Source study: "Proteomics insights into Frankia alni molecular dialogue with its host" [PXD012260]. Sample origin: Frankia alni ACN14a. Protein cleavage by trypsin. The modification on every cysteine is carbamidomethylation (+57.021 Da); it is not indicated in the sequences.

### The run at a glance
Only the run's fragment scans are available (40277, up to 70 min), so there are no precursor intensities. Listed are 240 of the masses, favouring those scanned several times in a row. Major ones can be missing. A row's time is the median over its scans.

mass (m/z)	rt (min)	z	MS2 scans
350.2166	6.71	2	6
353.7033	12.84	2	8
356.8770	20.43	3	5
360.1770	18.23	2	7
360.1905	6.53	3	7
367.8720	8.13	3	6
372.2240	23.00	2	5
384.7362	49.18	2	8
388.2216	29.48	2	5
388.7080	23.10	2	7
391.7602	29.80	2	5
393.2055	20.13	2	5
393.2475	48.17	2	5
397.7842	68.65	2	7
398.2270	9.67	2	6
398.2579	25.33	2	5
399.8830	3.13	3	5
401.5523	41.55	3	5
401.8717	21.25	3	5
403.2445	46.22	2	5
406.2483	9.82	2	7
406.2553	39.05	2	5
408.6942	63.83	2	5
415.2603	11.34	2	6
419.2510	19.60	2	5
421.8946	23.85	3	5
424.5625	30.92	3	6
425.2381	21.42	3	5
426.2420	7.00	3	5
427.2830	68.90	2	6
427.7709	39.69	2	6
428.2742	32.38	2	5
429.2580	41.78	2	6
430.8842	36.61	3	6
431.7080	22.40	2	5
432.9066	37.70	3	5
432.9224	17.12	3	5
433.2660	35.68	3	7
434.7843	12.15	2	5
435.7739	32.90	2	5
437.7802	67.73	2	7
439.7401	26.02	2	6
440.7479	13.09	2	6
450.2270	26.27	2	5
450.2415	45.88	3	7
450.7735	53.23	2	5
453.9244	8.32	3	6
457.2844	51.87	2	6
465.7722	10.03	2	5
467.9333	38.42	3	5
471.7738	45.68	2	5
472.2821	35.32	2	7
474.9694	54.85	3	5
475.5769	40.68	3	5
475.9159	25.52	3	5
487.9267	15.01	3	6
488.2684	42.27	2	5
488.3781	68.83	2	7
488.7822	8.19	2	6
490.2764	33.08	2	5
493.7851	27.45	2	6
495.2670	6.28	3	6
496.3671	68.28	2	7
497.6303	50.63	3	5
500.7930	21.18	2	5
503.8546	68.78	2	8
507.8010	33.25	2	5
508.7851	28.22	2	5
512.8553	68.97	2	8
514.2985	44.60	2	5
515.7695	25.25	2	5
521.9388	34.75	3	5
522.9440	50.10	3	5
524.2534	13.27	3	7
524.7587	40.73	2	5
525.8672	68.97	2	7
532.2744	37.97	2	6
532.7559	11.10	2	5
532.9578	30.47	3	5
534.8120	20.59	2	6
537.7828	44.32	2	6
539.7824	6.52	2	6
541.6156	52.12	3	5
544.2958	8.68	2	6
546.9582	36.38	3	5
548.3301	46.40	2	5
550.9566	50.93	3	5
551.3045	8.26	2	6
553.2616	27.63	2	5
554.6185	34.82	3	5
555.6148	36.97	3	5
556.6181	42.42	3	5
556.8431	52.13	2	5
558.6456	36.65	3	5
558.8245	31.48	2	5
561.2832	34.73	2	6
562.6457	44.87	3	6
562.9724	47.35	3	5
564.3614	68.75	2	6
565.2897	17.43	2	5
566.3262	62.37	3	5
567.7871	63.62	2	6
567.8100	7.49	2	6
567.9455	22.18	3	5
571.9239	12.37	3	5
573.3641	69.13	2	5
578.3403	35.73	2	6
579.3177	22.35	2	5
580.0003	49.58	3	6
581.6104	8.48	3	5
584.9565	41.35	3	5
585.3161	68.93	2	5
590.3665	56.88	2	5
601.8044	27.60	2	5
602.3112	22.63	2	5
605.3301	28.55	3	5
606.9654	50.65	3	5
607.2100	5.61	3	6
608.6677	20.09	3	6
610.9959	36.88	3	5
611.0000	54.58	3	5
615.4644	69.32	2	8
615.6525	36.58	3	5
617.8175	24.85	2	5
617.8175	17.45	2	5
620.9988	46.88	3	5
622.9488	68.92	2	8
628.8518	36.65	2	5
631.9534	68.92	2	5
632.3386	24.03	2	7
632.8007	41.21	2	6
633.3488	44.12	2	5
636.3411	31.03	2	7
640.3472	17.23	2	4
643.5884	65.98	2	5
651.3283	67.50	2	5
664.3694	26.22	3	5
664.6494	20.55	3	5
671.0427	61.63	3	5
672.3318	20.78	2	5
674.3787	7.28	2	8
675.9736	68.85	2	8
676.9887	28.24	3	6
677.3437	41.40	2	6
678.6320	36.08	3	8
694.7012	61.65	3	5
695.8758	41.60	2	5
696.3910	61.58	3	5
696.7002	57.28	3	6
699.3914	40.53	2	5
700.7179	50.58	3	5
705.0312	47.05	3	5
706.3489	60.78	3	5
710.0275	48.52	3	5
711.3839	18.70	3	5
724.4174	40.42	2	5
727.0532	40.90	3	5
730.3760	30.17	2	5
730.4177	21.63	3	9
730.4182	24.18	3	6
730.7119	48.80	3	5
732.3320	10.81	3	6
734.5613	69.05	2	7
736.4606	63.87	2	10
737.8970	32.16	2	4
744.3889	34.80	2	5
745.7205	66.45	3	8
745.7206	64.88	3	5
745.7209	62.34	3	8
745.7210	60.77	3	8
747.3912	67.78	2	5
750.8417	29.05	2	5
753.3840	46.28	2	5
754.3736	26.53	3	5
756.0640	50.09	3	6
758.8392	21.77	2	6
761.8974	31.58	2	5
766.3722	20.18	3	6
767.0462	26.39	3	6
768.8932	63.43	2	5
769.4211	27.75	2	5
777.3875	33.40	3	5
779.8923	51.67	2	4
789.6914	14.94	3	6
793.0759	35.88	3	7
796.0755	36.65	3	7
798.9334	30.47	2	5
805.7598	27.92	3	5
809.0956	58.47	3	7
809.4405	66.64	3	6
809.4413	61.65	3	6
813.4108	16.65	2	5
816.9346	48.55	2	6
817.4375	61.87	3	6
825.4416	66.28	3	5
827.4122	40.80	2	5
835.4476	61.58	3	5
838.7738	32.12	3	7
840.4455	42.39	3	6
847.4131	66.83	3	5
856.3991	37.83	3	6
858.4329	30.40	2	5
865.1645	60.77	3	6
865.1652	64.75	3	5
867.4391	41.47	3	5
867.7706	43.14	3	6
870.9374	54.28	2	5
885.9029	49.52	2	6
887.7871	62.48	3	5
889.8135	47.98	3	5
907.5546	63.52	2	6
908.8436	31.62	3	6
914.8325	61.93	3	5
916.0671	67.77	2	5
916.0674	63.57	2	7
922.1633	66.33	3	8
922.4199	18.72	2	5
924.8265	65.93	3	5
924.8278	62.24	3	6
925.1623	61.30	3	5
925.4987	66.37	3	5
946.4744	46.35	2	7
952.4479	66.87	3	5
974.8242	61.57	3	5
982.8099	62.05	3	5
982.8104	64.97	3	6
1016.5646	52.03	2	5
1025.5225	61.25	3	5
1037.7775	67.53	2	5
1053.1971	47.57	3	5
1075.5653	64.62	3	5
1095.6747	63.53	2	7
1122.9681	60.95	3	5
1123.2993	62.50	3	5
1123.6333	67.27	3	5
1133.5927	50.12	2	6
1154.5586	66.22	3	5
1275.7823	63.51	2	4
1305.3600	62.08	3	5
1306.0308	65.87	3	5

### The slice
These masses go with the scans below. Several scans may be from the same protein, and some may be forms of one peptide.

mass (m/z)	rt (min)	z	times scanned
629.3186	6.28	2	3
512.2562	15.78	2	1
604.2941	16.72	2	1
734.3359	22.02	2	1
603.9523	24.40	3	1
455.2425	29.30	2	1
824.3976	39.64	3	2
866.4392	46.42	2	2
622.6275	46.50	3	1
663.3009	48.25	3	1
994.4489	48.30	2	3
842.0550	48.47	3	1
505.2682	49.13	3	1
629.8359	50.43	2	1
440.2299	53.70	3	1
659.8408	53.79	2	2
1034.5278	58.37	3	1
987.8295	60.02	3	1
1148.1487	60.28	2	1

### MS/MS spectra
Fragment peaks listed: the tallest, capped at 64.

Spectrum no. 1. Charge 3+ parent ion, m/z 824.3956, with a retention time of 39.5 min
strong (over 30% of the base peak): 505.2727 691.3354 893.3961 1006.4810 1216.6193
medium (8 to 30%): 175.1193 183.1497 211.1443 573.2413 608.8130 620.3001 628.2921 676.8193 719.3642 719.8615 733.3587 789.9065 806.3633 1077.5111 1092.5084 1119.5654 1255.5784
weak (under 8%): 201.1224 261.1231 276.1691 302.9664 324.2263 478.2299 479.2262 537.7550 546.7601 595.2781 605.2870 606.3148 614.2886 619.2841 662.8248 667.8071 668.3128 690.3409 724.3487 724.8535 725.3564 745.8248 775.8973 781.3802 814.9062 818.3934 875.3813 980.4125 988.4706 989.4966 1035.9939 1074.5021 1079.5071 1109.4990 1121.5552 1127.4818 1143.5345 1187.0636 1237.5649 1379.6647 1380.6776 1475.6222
Rank 1: KFSDKHSFDYPLLSDADGSVSR, probability 0.99
Protein: thioredoxin-dependent peroxiredoxin (bcp, Q0RHE5)
Peak assignments: 893.3961 -> y9; 1006.4810 -> y10; 505.2727 -> y5; 1216.6193 -> y12; 691.3354 -> y7; 806.3633 -> y8; 733.3587 -> b12(2+); 1255.5784 -> b10; 628.2921 -> b10(2+); 1119.5654 -> y11; 676.8193 -> b11(2+); 211.1443 -> internal PL; 620.3001 -> y6; 183.1497 -> internal PL-CO; 175.1193 -> y1; 608.8130 -> y12(2+); 789.9065 -> b13(2+); 1092.5084 -> b9; 478.2299 -> b4; 546.7601 -> b9(2+); 875.3813 -> y9-H2O; 988.4706 -> y10-H2O; 537.7550 -> b9-H2O(2+); 619.2841 -> b10-H2O(2+); 1237.5649 -> b10-H2O; 690.3409 -> y13(2+); 818.3934 -> parent-H2O(3+); 324.2263 -> internal PLL; 1074.5021 -> b9-H2O; 781.3802 -> b13-NH3(2+); 724.8535 -> b12-NH3(2+); 201.1224 -> internal LS; 276.1691 -> b2; 261.1231 -> internal YP; 724.3487 -> b12-H2O(2+); 667.8071 -> b11-H2O(2+)

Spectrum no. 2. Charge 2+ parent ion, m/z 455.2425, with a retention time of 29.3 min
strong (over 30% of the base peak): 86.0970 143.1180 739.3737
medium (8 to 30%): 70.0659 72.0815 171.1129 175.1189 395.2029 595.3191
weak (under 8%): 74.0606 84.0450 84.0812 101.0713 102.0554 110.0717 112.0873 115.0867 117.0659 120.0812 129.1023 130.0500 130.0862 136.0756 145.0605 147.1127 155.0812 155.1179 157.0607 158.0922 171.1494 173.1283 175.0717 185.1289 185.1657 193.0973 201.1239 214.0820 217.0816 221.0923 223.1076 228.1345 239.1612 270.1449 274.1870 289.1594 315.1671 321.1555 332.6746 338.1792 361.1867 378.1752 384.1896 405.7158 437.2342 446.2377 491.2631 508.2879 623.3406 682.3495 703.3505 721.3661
Rank 1: GLGSSIGYR, probability 0.99
Protein: VWFA domain-containing protein (FRAAL2157, Q0RNT0)
Peak assignments: 143.1180 -> a2; 86.0970 -> imm L/I; 739.3737 -> y7; 171.1129 -> b2; 395.2029 -> y3; 595.3191 -> y5; 175.1189 -> y1; 508.2879 -> y4; 682.3495 -> y6; 446.2377 -> parent-H2O(2+); 228.1345 -> b3; 136.0756 -> imm Y; 721.3661 -> y7-H2O; 378.1752 -> y3-NH3; 158.0922 -> y1-NH3; 361.1867 -> y7-H2O(2+); 145.0605 -> internal GS; 173.1283 -> internal SI-CO; 201.1239 -> internal SI; 338.1792 -> y2; 112.0873 -> imm R-NH3; 175.0717 -> internal SS; 193.0973 -> internal GY-CO; 321.1555 -> y2-NH3; 157.0607 -> internal SS-H2O; 117.0659 -> internal GS-CO; 491.2631 -> y4-NH3; 384.1896 -> b5-H2O; 289.1594 -> y5-H2O(2+); 221.0923 -> internal GY; 332.6746 -> y6-H2O(2+); 315.1671 -> b4

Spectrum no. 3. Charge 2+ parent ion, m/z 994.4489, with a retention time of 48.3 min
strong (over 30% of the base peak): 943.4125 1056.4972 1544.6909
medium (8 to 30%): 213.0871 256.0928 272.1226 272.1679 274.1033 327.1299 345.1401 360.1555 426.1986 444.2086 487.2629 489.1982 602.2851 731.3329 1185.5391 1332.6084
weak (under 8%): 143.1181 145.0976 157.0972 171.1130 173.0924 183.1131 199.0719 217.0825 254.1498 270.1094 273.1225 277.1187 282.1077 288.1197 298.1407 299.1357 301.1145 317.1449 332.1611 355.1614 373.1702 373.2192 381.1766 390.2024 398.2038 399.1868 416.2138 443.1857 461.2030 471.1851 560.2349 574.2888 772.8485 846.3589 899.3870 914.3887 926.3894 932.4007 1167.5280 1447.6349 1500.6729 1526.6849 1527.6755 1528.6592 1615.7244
Rank 1: VGDTAPDFELPDEDNTPR, probability 0.99
Protein: thioredoxin-dependent peroxiredoxin (bcp, Q0RHE5)
Peak assignments: 943.4125 -> y8; 1544.6909 -> y13; 1056.4972 -> y9; 731.3329 -> y6; 489.1982 -> internal PDFE; 602.2851 -> y5; 1332.6084 -> y11; 487.2629 -> y4; 345.1401 -> internal GDTA; 1185.5391 -> y10; 272.1226 -> b3; 444.2086 -> b5; 213.0871 -> internal PD; 256.0928 -> internal GDT-H2O; 274.1033 -> internal GDT; 426.1986 -> b5-H2O; 360.1555 -> internal PDF; 1447.6349 -> y12; 772.8485 -> y13(2+); 173.0924 -> internal TA; 373.1702 -> b4; 416.2138 -> a5; 1615.7244 -> y14; 355.1614 -> b4-H2O; 1527.6755 -> y13-H2O iso1; 846.3589 -> y7; 277.1187 -> internal FE; 390.2024 -> internal FEL; 1526.6849 -> y13-H2O; 1167.5280 -> y10-H2O; 217.0825 -> internal DT; 270.1094 -> internal DTA-H2O; 926.3894 -> y8-NH3; 373.2192 -> y3; 199.0719 -> internal DT-H2O; 288.1197 -> internal DTA; 145.0976 -> internal TA-CO; 932.4007 -> b9; 914.3887 -> b9-H2O; 157.0972 -> b2

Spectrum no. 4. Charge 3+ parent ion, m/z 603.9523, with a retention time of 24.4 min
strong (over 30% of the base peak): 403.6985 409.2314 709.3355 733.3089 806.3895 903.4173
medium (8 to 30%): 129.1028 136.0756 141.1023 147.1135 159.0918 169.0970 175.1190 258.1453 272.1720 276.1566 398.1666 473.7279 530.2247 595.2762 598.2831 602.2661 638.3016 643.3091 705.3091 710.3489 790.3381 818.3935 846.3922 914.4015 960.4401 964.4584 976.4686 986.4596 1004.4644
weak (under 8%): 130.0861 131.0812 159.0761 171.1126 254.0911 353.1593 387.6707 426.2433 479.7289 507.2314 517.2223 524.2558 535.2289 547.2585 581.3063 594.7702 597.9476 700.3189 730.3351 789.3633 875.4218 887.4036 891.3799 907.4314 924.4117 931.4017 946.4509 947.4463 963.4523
Rank 1: WRDSGMIGTPANDHPR, probability 0.98
Protein: 1D-myo-inositol 2-acetamido-2-deoxy-alpha-D-glucopyranoside deacetylase 2 (mshB2, Q0RCR9)
Peak assignments: 806.3895 -> y7; 403.6985 -> y7(2+); 733.3089 -> b6; 409.2314 -> y3; 903.4173 -> b8; 709.3355 -> y6; 175.1190 -> y1; 638.3016 -> y5; 272.1720 -> y2; 846.3922 -> b7; 964.4584 -> y9; 976.4686 -> a9; 1004.4644 -> b9; 818.3935 -> a7; 705.3091 -> a6; 986.4596 -> b9-H2O; 602.2661 -> b5; 398.1666 -> internal PAND; 141.1023 -> internal PA-CO; 169.0970 -> internal PA; 598.2831 -> parent-NH3(3+); 159.0918 -> imm W; 473.7279 -> y9-H2O(2+); 947.4463 -> y9-NH3; 524.2558 -> y4; 131.0812 -> internal GT-CO; 597.9476 -> parent-H2O(3+); 535.2289 -> internal PANDH; 789.3633 -> y7-NH3; 946.4509 -> y9-H2O; 907.4314 -> y8; 159.0761 -> internal GT; 507.2314 -> y4-NH3; 171.1126 -> internal IG; 875.4218 -> a8

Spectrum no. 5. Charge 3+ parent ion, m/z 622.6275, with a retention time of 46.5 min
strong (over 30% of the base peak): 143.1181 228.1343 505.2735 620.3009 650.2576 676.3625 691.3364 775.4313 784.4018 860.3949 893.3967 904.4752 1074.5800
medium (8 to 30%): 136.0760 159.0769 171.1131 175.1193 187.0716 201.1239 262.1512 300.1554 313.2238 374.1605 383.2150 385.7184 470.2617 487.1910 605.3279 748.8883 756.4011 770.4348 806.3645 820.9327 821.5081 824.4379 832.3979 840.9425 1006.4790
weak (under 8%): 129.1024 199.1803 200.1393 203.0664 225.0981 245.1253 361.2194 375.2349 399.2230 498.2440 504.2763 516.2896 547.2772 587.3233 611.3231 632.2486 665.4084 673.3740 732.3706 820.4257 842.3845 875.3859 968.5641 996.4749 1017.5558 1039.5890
Relative to scan 1, the neutral mass is about 605.30 Da lighter. Shared peaks include that scan's y1, y5, y6, y7, y8, y9 and y10. Moved by the same mass, divided by the ion's charge: that scan's b11(2+) to 374.1605 (b6(2+) here).
Rank 1: HSFDYPLLSDADGSVSR, probability 0.99
Protein: thioredoxin-dependent peroxiredoxin (bcp, Q0RHE5)
Peak assignments: 650.2576 -> b5; 893.3967 -> y9; 505.2735 -> y5; 860.3949 -> b7; 691.3364 -> y7; 620.3009 -> y6; 806.3645 -> y8; 175.1193 -> y1; 1006.4790 -> y10; 159.0769 -> internal DA-CO; 487.1910 -> b4; 187.0716 -> internal DA; 374.1605 -> b6(2+); 832.3979 -> a7; 136.0760 -> imm Y; 201.1239 -> internal LS; 262.1512 -> y2; 225.0981 -> b2; 875.3859 -> y9-H2O; 203.0664 -> internal SD; 842.3845 -> b7-H2O; 632.2486 -> b5-H2O; 245.1253 -> y2-NH3; 361.2194 -> y3

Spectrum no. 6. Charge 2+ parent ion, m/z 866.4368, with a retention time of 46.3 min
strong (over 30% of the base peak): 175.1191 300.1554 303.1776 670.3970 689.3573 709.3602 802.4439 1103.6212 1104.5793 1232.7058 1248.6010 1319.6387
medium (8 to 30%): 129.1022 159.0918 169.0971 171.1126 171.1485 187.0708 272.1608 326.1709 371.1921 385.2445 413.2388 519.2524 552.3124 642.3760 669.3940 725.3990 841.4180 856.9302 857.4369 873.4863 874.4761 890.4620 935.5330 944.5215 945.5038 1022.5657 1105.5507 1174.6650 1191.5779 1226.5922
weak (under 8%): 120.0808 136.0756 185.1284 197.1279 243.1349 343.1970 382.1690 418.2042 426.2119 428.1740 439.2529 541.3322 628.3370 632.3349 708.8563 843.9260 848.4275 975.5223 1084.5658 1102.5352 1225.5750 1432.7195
Rank 1: IGELAGSCAALGITDQR, probability 0.99
Protein: 1D-myo-inositol 2-acetamido-2-deoxy-alpha-D-glucopyranoside deacetylase 2 (mshB2, Q0RCR9)
Peak assignments: 1248.6010 -> y12; 303.1776 -> y2; 300.1554 -> b3; 1319.6387 -> y13; 689.3573 -> y6; 175.1191 -> y1; 802.4439 -> y7; 1191.5779 -> y11; 371.1921 -> internal GELA; 873.4863 -> y8; 944.5215 -> y9; 171.1126 -> b2; 519.2524 -> y4; 857.4369 -> parent-H2O(2+); 187.0708 -> internal GE; 272.1608 -> a3; 385.2445 -> a4; 413.2388 -> b4; 185.1284 -> internal LA; 243.1349 -> internal EL; 418.2042 -> y3; 1432.7195 -> y14; 632.3349 -> y5

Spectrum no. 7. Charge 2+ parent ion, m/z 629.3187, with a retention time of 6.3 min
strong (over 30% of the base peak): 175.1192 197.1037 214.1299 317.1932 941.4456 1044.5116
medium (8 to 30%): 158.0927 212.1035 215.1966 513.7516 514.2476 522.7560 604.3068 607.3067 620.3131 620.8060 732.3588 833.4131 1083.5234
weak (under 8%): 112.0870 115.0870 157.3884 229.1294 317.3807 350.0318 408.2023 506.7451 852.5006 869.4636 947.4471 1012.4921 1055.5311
Rank 1: GRPNTQATDAAR, probability 0.99
Protein: VWFA domain-containing protein (FRAAL2157, Q0RNT0)
Peak assignments: 317.1932 -> y3; 941.4456 -> b9; 1044.5116 -> y10; 175.1192 -> y1; 197.1037 -> b2-NH3; 214.1299 -> b2; 522.7560 -> y10(2+); 620.8060 -> parent-NH3(2+); 620.3131 -> parent-H2O(2+); 1083.5234 -> b11; 158.0927 -> y1-NH3; 514.2476 -> y10-NH3(2+); 604.3068 -> y6; 833.4131 -> y8; 513.7516 -> y10-H2O(2+); 212.1035 -> internal PN; 732.3588 -> y7; 1055.5311 -> a11; 947.4471 -> y9; 229.1294 -> y2-NH3; 112.0870 -> imm R-NH3; 1012.4921 -> b10; 408.2023 -> b4-NH3; 506.7451 -> b10(2+)

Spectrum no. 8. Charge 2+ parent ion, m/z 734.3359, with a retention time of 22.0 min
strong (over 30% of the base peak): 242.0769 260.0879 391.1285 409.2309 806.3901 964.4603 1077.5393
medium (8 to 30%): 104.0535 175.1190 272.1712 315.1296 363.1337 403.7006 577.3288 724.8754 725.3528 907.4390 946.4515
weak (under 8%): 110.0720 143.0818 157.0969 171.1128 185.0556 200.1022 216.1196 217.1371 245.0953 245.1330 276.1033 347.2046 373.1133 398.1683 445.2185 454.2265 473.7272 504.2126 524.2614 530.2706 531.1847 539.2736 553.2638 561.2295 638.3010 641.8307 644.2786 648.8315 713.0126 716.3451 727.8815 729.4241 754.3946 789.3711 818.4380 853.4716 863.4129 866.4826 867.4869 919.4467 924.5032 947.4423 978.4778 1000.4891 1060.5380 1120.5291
Compared with scan 4, this peptide measures about 342.18 Da lighter. Shared peaks include that scan's y2, y3, y4, y5, y7, y7(2+), y8 and y9. Shifted by that mass: that scan's b5 to 260.0879 (b3 here), b6 to 391.1285 (b4 here), b7 to 504.2126 (b5 here), b8 to 561.2295 (b6 here).
Rank 1: DSGMIGTPANDHPR, probability 0.99
Protein: 1D-myo-inositol 2-acetamido-2-deoxy-alpha-D-glucopyranoside deacetylase 2 (mshB2, Q0RCR9)
Peak assignments: 964.4603 -> y9; 806.3901 -> y7; 260.0879 -> b3; 391.1285 -> b4; 409.2309 -> y3; 242.0769 -> b3-H2O; 1077.5393 -> y10; 272.1712 -> y2; 907.4390 -> y8; 175.1190 -> y1; 403.7006 -> y7(2+); 363.1337 -> a4; 946.4515 -> y9-H2O; 104.0535 -> imm M; 947.4423 -> y9-NH3; 504.2126 -> b5; 530.2706 -> y10-H2O(2+); 171.1128 -> internal IG; 473.7272 -> y9-H2O(2+); 638.3010 -> y5; 276.1033 -> internal SGM; 217.1371 -> internal MI-CO; 185.0556 -> b2-H2O; 110.0720 -> imm H; 454.2265 -> y8(2+); 445.2185 -> y8-H2O(2+); 561.2295 -> b6; 789.3711 -> y7-NH3; 539.2736 -> y10(2+); 398.1683 -> internal PAND; 245.1330 -> internal MI; 524.2614 -> y4

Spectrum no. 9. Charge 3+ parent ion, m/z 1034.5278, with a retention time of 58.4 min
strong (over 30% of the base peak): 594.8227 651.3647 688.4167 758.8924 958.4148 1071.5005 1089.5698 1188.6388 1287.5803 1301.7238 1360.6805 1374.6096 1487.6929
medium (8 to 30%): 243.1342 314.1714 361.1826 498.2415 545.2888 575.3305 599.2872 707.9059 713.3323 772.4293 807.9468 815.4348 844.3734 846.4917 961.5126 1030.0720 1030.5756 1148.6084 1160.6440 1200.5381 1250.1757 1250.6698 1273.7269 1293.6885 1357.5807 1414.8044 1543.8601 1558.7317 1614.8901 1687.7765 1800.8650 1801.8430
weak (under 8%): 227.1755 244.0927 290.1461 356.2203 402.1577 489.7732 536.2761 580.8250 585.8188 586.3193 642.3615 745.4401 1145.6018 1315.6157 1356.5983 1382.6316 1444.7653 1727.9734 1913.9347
Rank 1: RATFVIGTDQVIIEAISSELNMNTHADR, probability 0.99
Protein: thioredoxin-dependent peroxiredoxin (bcp, Q0RHE5)
Peak assignments: 1374.6096 -> y12; 1188.6388 -> b11; 594.8227 -> b11(2+); 1301.7238 -> b12; 1287.5803 -> y11; 1089.5698 -> b10; 958.4148 -> y8; 688.4167 -> b6; 1071.5005 -> y9; 1487.6929 -> y13; 651.3647 -> b12(2+); 1687.7765 -> y15; 1558.7317 -> y14; 1200.5381 -> y10; 545.2888 -> b10(2+); 575.3305 -> b5; 961.5126 -> b9; 1800.8650 -> y16; 844.3734 -> y7; 1614.8901 -> b15; 772.4293 -> b14(2+); 1414.8044 -> b13; 713.3323 -> y6; 498.2415 -> y4; 1543.8601 -> b14; 707.9059 -> b13(2+); 243.1342 -> internal IE; 314.1714 -> internal IEA; 1357.5807 -> y12-NH3; 361.1826 -> y3; 807.9468 -> b15(2+); 1160.6440 -> a11; 599.2872 -> y5; 1273.7269 -> a12; 846.4917 -> b8; 586.3193 -> b11-H2O(2+) iso1; 227.1755 -> internal II; 585.8188 -> b11-H2O(2+); 642.3615 -> b12-H2O(2+); 745.4401 -> b7; 356.2203 -> internal IIE; 1727.9734 -> b16; 290.1461 -> y2; 244.0927 -> internal DQ; 1913.9347 -> y17; 1356.5983 -> y12-H2O

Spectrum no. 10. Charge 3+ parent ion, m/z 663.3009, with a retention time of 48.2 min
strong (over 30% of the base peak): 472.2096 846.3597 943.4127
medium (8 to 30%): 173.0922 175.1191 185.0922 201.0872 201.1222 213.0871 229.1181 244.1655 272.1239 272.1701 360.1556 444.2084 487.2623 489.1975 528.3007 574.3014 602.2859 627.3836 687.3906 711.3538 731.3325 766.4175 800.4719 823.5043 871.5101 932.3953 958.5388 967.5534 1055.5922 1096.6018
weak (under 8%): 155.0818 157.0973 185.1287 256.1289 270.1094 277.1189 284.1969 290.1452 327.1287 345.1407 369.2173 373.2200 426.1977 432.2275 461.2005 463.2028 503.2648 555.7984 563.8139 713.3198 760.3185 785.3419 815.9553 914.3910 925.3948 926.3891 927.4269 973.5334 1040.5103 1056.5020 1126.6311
Same neutral mass as scan 3, at another charge and at about the same time. Recurring here: scan 3's b9, y3, y4, y5, y6, y7, y8 and y9.
Rank 1: VGDTAPDFELPDEDNTPR, probability 0.99
Protein: thioredoxin-dependent peroxiredoxin (bcp, Q0RHE5)
Peak assignments: 943.4127 -> y8; 472.2096 -> y8(2+); 846.3597 -> y7; 731.3325 -> y6; 489.1975 -> internal PDFE; 213.0871 -> internal PD; 487.2623 -> y4; 602.2859 -> y5; 175.1191 -> y1; 173.0922 -> internal TA; 272.1239 -> b3; 185.0922 -> internal PD-CO; 444.2084 -> b5; 932.3953 -> b9; 360.1556 -> internal PDF; 272.1701 -> y2; 1056.5020 -> y9; 277.1189 -> internal FE; 914.3910 -> b9-H2O; 345.1407 -> internal GDTA; 785.3419 -> b8-H2O; 426.1977 -> b5-H2O; 926.3891 -> y8-NH3; 925.3948 -> y8-H2O; 463.2028 -> y8-H2O(2+); 373.2200 -> y3; 713.3198 -> y6-H2O; 155.0818 -> internal TA-H2O; 157.0973 -> b2
Another precursor seems to contribute: VEEGSPVPELLR (2+, m/z 662.86): 229.1181 -> b2; 627.3836 -> y5; 823.5043 -> y7; 967.5534 -> y9; 1096.6018 -> y10

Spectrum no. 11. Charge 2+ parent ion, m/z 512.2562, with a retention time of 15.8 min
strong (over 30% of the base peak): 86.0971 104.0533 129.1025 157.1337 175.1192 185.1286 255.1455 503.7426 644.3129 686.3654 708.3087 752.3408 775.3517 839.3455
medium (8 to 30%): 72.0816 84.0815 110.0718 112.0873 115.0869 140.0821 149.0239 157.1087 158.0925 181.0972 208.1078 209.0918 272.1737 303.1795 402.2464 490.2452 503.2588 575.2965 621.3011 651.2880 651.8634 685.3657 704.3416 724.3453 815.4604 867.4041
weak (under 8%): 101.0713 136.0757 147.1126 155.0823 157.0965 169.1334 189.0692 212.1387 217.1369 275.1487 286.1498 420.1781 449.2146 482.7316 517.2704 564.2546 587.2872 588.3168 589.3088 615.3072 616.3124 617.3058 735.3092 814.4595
Rank 1: RYETAMPR, probability 0.99
Protein: 1D-myo-inositol 2-acetamido-2-deoxy-alpha-D-glucopyranoside deacetylase 2 (mshB2, Q0RCR9)
Peak assignments: 503.7426 -> parent-NH3(2+); 104.0533 -> imm M; 175.1192 -> y1; 255.1455 -> y2-NH3; 752.3408 -> b6; 621.3011 -> b5; 867.4041 -> y7; 112.0873 -> imm R-NH3; 158.0925 -> y1-NH3; 157.1087 -> y1-H2O; 575.2965 -> y5; 704.3416 -> y6; 724.3453 -> a6; 272.1737 -> y2; 735.3092 -> b6-NH3; 449.2146 -> b3; 136.0757 -> imm Y
Another precursor seems to contribute: ALMGSNM[Oxidation]QR (2+, m/z 512.24): 185.1286 -> b2; 303.1795 -> y2; 564.2546 -> y4; 651.2880 -> y5; 708.3087 -> y6; 839.3455 -> y7

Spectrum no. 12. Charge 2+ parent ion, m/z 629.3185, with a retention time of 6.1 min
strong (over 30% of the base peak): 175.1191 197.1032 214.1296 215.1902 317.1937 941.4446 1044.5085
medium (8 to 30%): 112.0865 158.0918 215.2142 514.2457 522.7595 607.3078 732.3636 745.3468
Same precursor as scan 7 and at about the same time. Shared peaks include scan 7's b2, b9, y1, y3, y7, y10 and y10(2+).
Rank 1: GRPNTQATDAAR, probability 0.90
Protein: VWFA domain-containing protein (FRAAL2157, Q0RNT0)
Peak assignments: 317.1937 -> y3; 175.1191 -> y1; 941.4446 -> b9; 197.1032 -> b2-NH3; 1044.5085 -> y10; 214.1296 -> b2; 522.7595 -> y10(2+); 514.2457 -> y10-NH3(2+); 112.0865 -> imm R-NH3; 732.3636 -> y7; 158.0918 -> y1-NH3

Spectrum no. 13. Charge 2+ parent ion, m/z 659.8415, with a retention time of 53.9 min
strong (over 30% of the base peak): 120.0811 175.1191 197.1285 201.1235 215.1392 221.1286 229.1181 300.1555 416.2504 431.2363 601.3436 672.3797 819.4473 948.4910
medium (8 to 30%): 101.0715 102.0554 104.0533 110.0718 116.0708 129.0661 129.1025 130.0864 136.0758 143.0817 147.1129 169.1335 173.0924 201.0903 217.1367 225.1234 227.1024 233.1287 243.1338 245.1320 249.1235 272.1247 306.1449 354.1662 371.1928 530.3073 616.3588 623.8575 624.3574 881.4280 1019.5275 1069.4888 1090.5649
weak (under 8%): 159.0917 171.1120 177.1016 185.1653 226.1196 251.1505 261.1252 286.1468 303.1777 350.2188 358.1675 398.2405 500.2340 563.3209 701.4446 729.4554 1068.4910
Rank 1: DLAAEFAAVGAQR, probability 0.99
Protein: thioredoxin-dependent peroxiredoxin (bcp, Q0RHE5)
Peak assignments: 229.1181 -> b2; 819.4473 -> y8; 201.1235 -> a2; 300.1555 -> b3; 672.3797 -> y7; 175.1191 -> y1; 431.2363 -> y4; 948.4910 -> y9; 601.3436 -> y6; 120.0811 -> imm F; 1019.5275 -> y10; 102.0554 -> imm E; 530.3073 -> y5; 371.1928 -> b4; 101.0715 -> imm Q; 1090.5649 -> y11; 272.1247 -> internal AAE; 143.0817 -> internal AA; 129.0661 -> internal GA; 303.1777 -> y2; 500.2340 -> b5; 171.1120 -> internal AV
Another precursor seems to contribute: TFGMDAMFPTAK (2+, m/z 658.80): 147.1129 -> y1; 249.1235 -> b2; 306.1449 -> b3; 416.2504 -> y4; 563.3209 -> y5; 1068.4910 -> y10

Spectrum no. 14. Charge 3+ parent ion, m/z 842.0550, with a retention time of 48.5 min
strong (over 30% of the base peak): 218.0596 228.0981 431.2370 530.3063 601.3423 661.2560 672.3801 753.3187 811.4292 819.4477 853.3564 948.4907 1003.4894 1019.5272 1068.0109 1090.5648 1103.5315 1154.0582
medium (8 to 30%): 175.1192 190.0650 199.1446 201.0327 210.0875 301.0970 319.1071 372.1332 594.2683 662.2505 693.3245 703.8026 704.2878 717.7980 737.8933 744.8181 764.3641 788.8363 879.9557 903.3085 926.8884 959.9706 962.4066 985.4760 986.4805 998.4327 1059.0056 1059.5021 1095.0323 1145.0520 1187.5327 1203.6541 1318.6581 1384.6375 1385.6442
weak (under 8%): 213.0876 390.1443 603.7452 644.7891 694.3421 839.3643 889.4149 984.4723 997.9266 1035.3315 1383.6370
Against scan 13, the neutral mass is about 1205.47 Da heavier. Recurring here: that scan's y4, y5, y6, y7, y8, y9, y10 and y11.
Rank 1: GCTAESCHFRDLAAEFAAVGAQR, probability 0.99
Protein: thioredoxin-dependent peroxiredoxin (bcp, Q0RHE5)
Peak assignments: 1003.4894 -> y18(2+); 1154.0582 -> y21(2+); 1103.5315 -> y20(2+); 819.4477 -> y8; 672.3801 -> y7; 1068.0109 -> y19(2+); 1019.5272 -> y10; 601.3423 -> y6; 948.4907 -> y9; 853.3564 -> b15(2+); 661.2560 -> b11(2+); 1090.5648 -> y11; 753.3187 -> b13(2+); 431.2370 -> y4; 218.0596 -> b2; 530.3063 -> y5; 811.4292 -> y15(2+); 959.9706 -> y17(2+); 717.7980 -> b12(2+); 879.9557 -> y16(2+); 788.8363 -> b14(2+); 175.1192 -> y1; 1059.5021 -> y19-NH3(2+); 301.0970 -> b3-H2O; 372.1332 -> b4-H2O; 737.8933 -> y14(2+); 962.4066 -> b17(2+); 319.1071 -> b3; 926.8884 -> b16(2+); 1059.0056 -> y19-H2O(2+); 1203.6541 -> y12; 190.0650 -> a2; 998.4327 -> b18(2+) iso1; 1145.0520 -> y21-H2O(2+); 903.3085 -> b8; 997.9266 -> b18(2+); 390.1443 -> b4; 603.7452 -> b10(2+)

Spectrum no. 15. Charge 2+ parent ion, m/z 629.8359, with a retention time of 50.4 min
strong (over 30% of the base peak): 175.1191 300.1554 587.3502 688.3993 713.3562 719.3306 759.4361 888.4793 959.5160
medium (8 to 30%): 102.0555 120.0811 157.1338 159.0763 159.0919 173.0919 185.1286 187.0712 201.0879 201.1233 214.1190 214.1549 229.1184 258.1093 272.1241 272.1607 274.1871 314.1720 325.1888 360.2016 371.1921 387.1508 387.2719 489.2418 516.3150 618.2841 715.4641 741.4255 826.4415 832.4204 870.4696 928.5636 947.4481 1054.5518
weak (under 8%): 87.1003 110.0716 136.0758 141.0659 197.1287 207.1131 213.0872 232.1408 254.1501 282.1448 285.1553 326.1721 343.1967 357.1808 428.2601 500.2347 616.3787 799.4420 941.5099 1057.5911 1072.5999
Rank 1: ADLAEATAELVR, probability 0.99
Protein: 1D-myo-inositol 2-acetamido-2-deoxy-alpha-D-glucopyranoside deacetylase 2 (mshB2, Q0RCR9)
Peak assignments: 888.4793 -> y8; 759.4361 -> y7; 959.5160 -> y9; 300.1554 -> b3; 688.3993 -> y6; 175.1191 -> y1; 587.3502 -> y5; 187.0712 -> b2; 185.1286 -> internal LA; 201.1233 -> internal DL-CO; 229.1184 -> internal DL; 201.0879 -> internal AE; 387.2719 -> y3; 516.3150 -> y4; 870.4696 -> y8-H2O; 157.1338 -> internal LA-CO; 371.1921 -> b4; 272.1241 -> internal AEA; 274.1871 -> y2; 741.4255 -> y7-H2O; 102.0555 -> imm E; 272.1607 -> a3; 173.0919 -> internal AT; 314.1720 -> internal LAE; 159.0763 -> a2; 1072.5999 -> y10; 941.5099 -> y9-H2O; 500.2347 -> b5; 343.1967 -> a4; 282.1448 -> b3-H2O

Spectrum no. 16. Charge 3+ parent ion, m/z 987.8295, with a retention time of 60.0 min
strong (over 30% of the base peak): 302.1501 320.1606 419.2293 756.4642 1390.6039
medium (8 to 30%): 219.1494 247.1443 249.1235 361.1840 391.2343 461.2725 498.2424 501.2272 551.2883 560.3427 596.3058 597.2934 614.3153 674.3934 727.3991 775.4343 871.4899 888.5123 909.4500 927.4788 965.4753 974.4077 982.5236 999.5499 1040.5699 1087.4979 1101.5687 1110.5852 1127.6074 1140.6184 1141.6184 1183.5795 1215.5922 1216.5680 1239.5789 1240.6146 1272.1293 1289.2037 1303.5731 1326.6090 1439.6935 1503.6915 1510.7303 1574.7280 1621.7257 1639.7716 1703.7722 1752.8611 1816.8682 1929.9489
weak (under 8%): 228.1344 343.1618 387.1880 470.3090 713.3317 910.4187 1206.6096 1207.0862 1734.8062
Relative to scan 9, this peptide measures about 140.09 Da lighter. The peaks in common include scan 9's y3, y4 and y6.
Rank 1: ATFVIGTDQVIIEAISSELNM[Oxidation]NTHADR, probability 0.99
Protein: thioredoxin-dependent peroxiredoxin (bcp, Q0RHE5)
Peak assignments: 302.1501 -> b3-H2O; 419.2293 -> b4; 1390.6039 -> y12; 320.1606 -> b3; 391.2343 -> a4; 219.1494 -> internal FV-CO; 1703.7722 -> y15; 1326.6090 -> y12-CH4SO; 1574.7280 -> y14; 1215.5922 -> y22(2+); 1816.8682 -> y16; 1503.6915 -> y13; 1127.6074 -> b11-H2O; 249.1235 -> internal TF; 1303.5731 -> y11; 974.4077 -> y8; 1639.7716 -> y15-CH4SO; 498.2424 -> y4; 1272.1293 -> y23(2+); 247.1443 -> internal FV; 1087.4979 -> y9; 1752.8611 -> y16-CH4SO; 1929.9489 -> y17; 1510.7303 -> y14-CH4SO; 361.1840 -> y3; 1439.6935 -> y13-CH4SO; 1183.5795 -> y22-CH4SO(2+); 1239.5789 -> y11-CH4SO; 965.4753 -> y17(2+); 387.1880 -> internal IGTD; 343.1618 -> internal DQV; 1207.0862 -> y22-NH3(2+); 910.4187 -> y8-CH4SO; 228.1344 -> internal QV; 713.3317 -> y6

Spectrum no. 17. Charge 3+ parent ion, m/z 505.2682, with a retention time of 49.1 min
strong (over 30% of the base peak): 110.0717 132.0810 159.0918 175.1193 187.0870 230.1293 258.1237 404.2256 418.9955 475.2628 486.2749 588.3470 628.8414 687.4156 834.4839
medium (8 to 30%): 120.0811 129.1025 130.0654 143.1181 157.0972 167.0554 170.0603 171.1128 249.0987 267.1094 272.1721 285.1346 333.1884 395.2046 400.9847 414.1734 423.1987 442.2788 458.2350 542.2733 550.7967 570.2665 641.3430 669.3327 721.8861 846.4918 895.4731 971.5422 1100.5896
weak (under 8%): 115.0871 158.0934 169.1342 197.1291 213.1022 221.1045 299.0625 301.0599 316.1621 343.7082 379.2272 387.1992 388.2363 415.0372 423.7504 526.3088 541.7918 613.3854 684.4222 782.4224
Rank 1: AWGVEHFVLAAGTR, probability 0.99
Protein: 1D-myo-inositol 2-acetamido-2-deoxy-alpha-D-glucopyranoside deacetylase 2 (mshB2, Q0RCR9)
Peak assignments: 834.4839 -> y8; 230.1293 -> a2; 687.4156 -> y7; 588.3470 -> y6; 628.8414 -> y12(2+); 475.2628 -> y5; 110.0717 -> imm H; 486.2749 -> y9(2+); 258.1237 -> b2; 404.2256 -> y4; 175.1193 -> y1; 159.0918 -> imm W; 120.0811 -> imm F; 423.1987 -> internal GVEH; 267.1094 -> internal EH; 129.1025 -> internal GV-CO; 333.1884 -> y3; 971.5422 -> y9; 249.0987 -> internal EH-H2O; 458.2350 -> y5-NH3; 285.1346 -> internal HF; 157.0972 -> internal GV; 550.7967 -> y10(2+); 721.8861 -> y13(2+); 1100.5896 -> y10; 541.7918 -> y10-H2O(2+); 158.0934 -> y1-NH3; 316.1621 -> y3-NH3; 387.1992 -> y4-NH3

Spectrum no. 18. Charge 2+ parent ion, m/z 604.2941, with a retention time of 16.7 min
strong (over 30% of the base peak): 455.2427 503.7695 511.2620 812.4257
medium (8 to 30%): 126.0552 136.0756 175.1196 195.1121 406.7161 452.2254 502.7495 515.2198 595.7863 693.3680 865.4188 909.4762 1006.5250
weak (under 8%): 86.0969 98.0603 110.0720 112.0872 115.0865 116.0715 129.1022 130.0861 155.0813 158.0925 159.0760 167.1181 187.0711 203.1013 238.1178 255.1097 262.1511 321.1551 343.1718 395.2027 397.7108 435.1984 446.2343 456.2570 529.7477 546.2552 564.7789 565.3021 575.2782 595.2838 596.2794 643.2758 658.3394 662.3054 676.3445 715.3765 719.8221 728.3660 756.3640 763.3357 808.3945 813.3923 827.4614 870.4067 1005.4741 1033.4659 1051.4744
Rank 1: ADRGDQLGGYR, probability 0.99
Protein: 1D-myo-inositol 2-acetamido-2-deoxy-alpha-D-glucopyranoside deacetylase 2 (mshB2, Q0RCR9)
Peak assignments: 511.2620 -> y9(2+); 175.1196 -> y1; 515.2198 -> b5; 693.3680 -> y6; 865.4188 -> y8; 502.7495 -> y9-NH3(2+); 136.0756 -> imm Y; 452.2254 -> y4; 595.7863 -> parent-NH3(2+); 1005.4741 -> a10; 870.4067 -> b9; 158.0925 -> y1-NH3; 595.2838 -> parent-H2O(2+); 112.0872 -> imm R-NH3; 676.3445 -> y6-NH3; 813.3923 -> b8; 1033.4659 -> b10; 86.0969 -> imm L/I; 343.1718 -> b3; 435.1984 -> y4-NH3; 187.0711 -> b2; 756.3640 -> b7; 321.1551 -> y2-NH3; 643.2758 -> b6; 808.3945 -> y7; 159.0760 -> a2; 728.3660 -> a7; 395.2027 -> y3
Another precursor seems to contribute: TTPPPGTTPPSR (2+, m/z 604.82): 203.1013 -> b2; 262.1511 -> y2; 456.2570 -> y4; 715.3765 -> y7; 812.4257 -> y8; 909.4762 -> y9; 1006.5250 -> y10

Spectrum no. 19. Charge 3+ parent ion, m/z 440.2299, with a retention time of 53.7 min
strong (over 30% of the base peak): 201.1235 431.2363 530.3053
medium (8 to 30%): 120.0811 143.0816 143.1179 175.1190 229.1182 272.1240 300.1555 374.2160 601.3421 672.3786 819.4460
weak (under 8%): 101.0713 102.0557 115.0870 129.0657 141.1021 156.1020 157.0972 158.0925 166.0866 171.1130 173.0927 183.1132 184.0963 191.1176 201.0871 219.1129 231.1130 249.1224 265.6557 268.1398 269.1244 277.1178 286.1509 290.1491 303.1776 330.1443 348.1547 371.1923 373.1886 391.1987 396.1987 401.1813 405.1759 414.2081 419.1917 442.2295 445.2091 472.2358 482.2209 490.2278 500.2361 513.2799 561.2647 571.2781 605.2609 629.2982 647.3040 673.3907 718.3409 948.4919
The same neutral mass as scan 13, in a different charge state and at about the same time. Recurring here: scan 13's y1, y2, y4, y5, y6, y7, y8 and y9.
Rank 1: DLAAEFAAVGAQR, probability 0.99
Protein: thioredoxin-dependent peroxiredoxin (bcp, Q0RHE5)
Peak assignments: 431.2363 -> y4; 201.1235 -> a2; 530.3053 -> y5; 601.3421 -> y6; 229.1182 -> b2; 120.0811 -> imm F; 143.0816 -> internal AA; 672.3786 -> y7; 175.1190 -> y1; 300.1555 -> b3; 374.2160 -> y3; 819.4460 -> y8; 272.1240 -> internal AAE; 143.1179 -> internal AV-CO; 201.0871 -> internal AE; 500.2361 -> b5; 115.0870 -> internal AA-CO; 286.1509 -> y2-NH3; 303.1776 -> y2; 718.3409 -> b7; 348.1547 -> internal AEF; 265.6557 -> y5(2+); 419.1917 -> internal AAEF; 371.1923 -> b4; 647.3040 -> b6; 414.2081 -> y4-NH3; 101.0713 -> imm Q; 330.1443 -> internal AEF-H2O; 171.1130 -> internal AV; 219.1129 -> internal FA; 129.0657 -> internal GA; 102.0557 -> imm E; 277.1178 -> internal EF; 249.1224 -> internal EF-CO; 513.2799 -> y5-NH3; 173.0927 -> internal AE-CO; 158.0925 -> y1-NH3; 290.1491 -> internal FAA; 629.2982 -> b6-H2O; 191.1176 -> internal FA-CO; 157.0972 -> internal VG; 948.4919 -> y9; 482.2209 -> b5-H2O

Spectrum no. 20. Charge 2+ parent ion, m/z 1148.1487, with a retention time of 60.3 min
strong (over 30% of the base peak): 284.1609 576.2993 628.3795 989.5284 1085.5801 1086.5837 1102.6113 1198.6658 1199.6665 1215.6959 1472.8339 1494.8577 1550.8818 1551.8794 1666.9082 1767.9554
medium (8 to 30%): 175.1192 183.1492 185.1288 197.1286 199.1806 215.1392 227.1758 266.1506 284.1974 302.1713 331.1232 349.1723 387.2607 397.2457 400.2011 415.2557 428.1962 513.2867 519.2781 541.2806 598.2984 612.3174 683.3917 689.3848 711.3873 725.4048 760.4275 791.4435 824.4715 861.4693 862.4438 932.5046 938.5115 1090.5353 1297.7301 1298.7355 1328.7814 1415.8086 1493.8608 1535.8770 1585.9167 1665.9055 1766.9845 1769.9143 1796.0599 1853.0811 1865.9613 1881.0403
Rank 1: LSTLLTDGPVVLFFYPAALTR at M+1, probability 0.98
Protein: thioredoxin-dependent peroxiredoxin (bcp, Q0RHE5)
Peak assignments: 1551.8794 -> y14 iso1; 1494.8577 -> y13 iso1; 1199.6665 -> y10 iso1; 284.1609 -> b3-H2O; 628.3795 -> y6; 1086.5837 -> y9 iso1; 1666.9082 -> b15; 1198.6658 -> y10; 1085.5801 -> y9; 1550.8818 -> y14; 791.4435 -> y7; 1298.7355 -> y11 iso1; 302.1713 -> b3; 1493.8608 -> y13; 938.5115 -> y8; 397.2457 -> b4-H2O; 415.2557 -> b4; 175.1192 -> y1; 1297.7301 -> y11; 1665.9055 -> y15; 387.2607 -> a4

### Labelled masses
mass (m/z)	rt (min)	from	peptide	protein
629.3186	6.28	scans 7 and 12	GRPNTQATDAAR	VWFA domain-containing protein (Q0RNT0)
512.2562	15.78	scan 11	RYETAMPR	mshB2
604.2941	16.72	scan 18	ADRGDQLGGYR	mshB2
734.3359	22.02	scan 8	DSGMIGTPANDHPR	mshB2
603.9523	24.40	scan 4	WRDSGMIGTPANDHPR	mshB2
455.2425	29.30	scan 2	GLGSSIGYR	VWFA domain-containing protein (Q0RNT0)
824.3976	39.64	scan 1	KFSDKHSFDYPLLSDADGSVSR	bcp
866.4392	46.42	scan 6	IGELAGSCAALGITDQR	mshB2
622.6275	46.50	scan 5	HSFDYPLLSDADGSVSR	bcp
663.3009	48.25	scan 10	VGDTAPDFELPDEDNTPR	bcp
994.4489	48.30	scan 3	VGDTAPDFELPDEDNTPR	bcp
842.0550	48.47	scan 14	GCTAESCHFRDLAAEFAAVGAQR	bcp
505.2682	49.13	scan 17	AWGVEHFVLAAGTR	mshB2
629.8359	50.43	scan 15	ADLAEATAELVR	mshB2
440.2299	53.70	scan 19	DLAAEFAAVGAQR	bcp
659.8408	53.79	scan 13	DLAAEFAAVGAQR	bcp
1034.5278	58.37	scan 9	RATFVIGTDQVIIEAISSELNMNTHADR	bcp
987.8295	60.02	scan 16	ATFVIGTDQVIIEAISSELNM[Oxidation]NTHADR	bcp
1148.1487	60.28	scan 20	LSTLLTDGPVVLFFYPAALTR at M+1	bcp

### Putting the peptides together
- Scans 1, 3, 5, 9, 10, 13, 14, 16, 19 and 20: 8 peptides of thioredoxin-dependent peroxiredoxin (bcp, Q0RHE5). These scans cover residues 16-33, 35-78, 91-112 and 127-154 of its 161 residues.
- Scans 2, 7 and 12: 2 peptides of VWFA domain-containing protein (FRAAL2157, Q0RNT0). These scans cover residues 207-218 and 278-286 of its 319 residues.
- Scans 4, 6, 8, 11, 15, 17 and 18: 7 peptides of 1D-myo-inositol 2-acetamido-2-deoxy-alpha-D-glucopyranoside deacetylase 2 (mshB2, Q0RCR9). These scans cover residues 52-79, 87-102, 107-118, 174-181 and 261-274 of its 293 residues.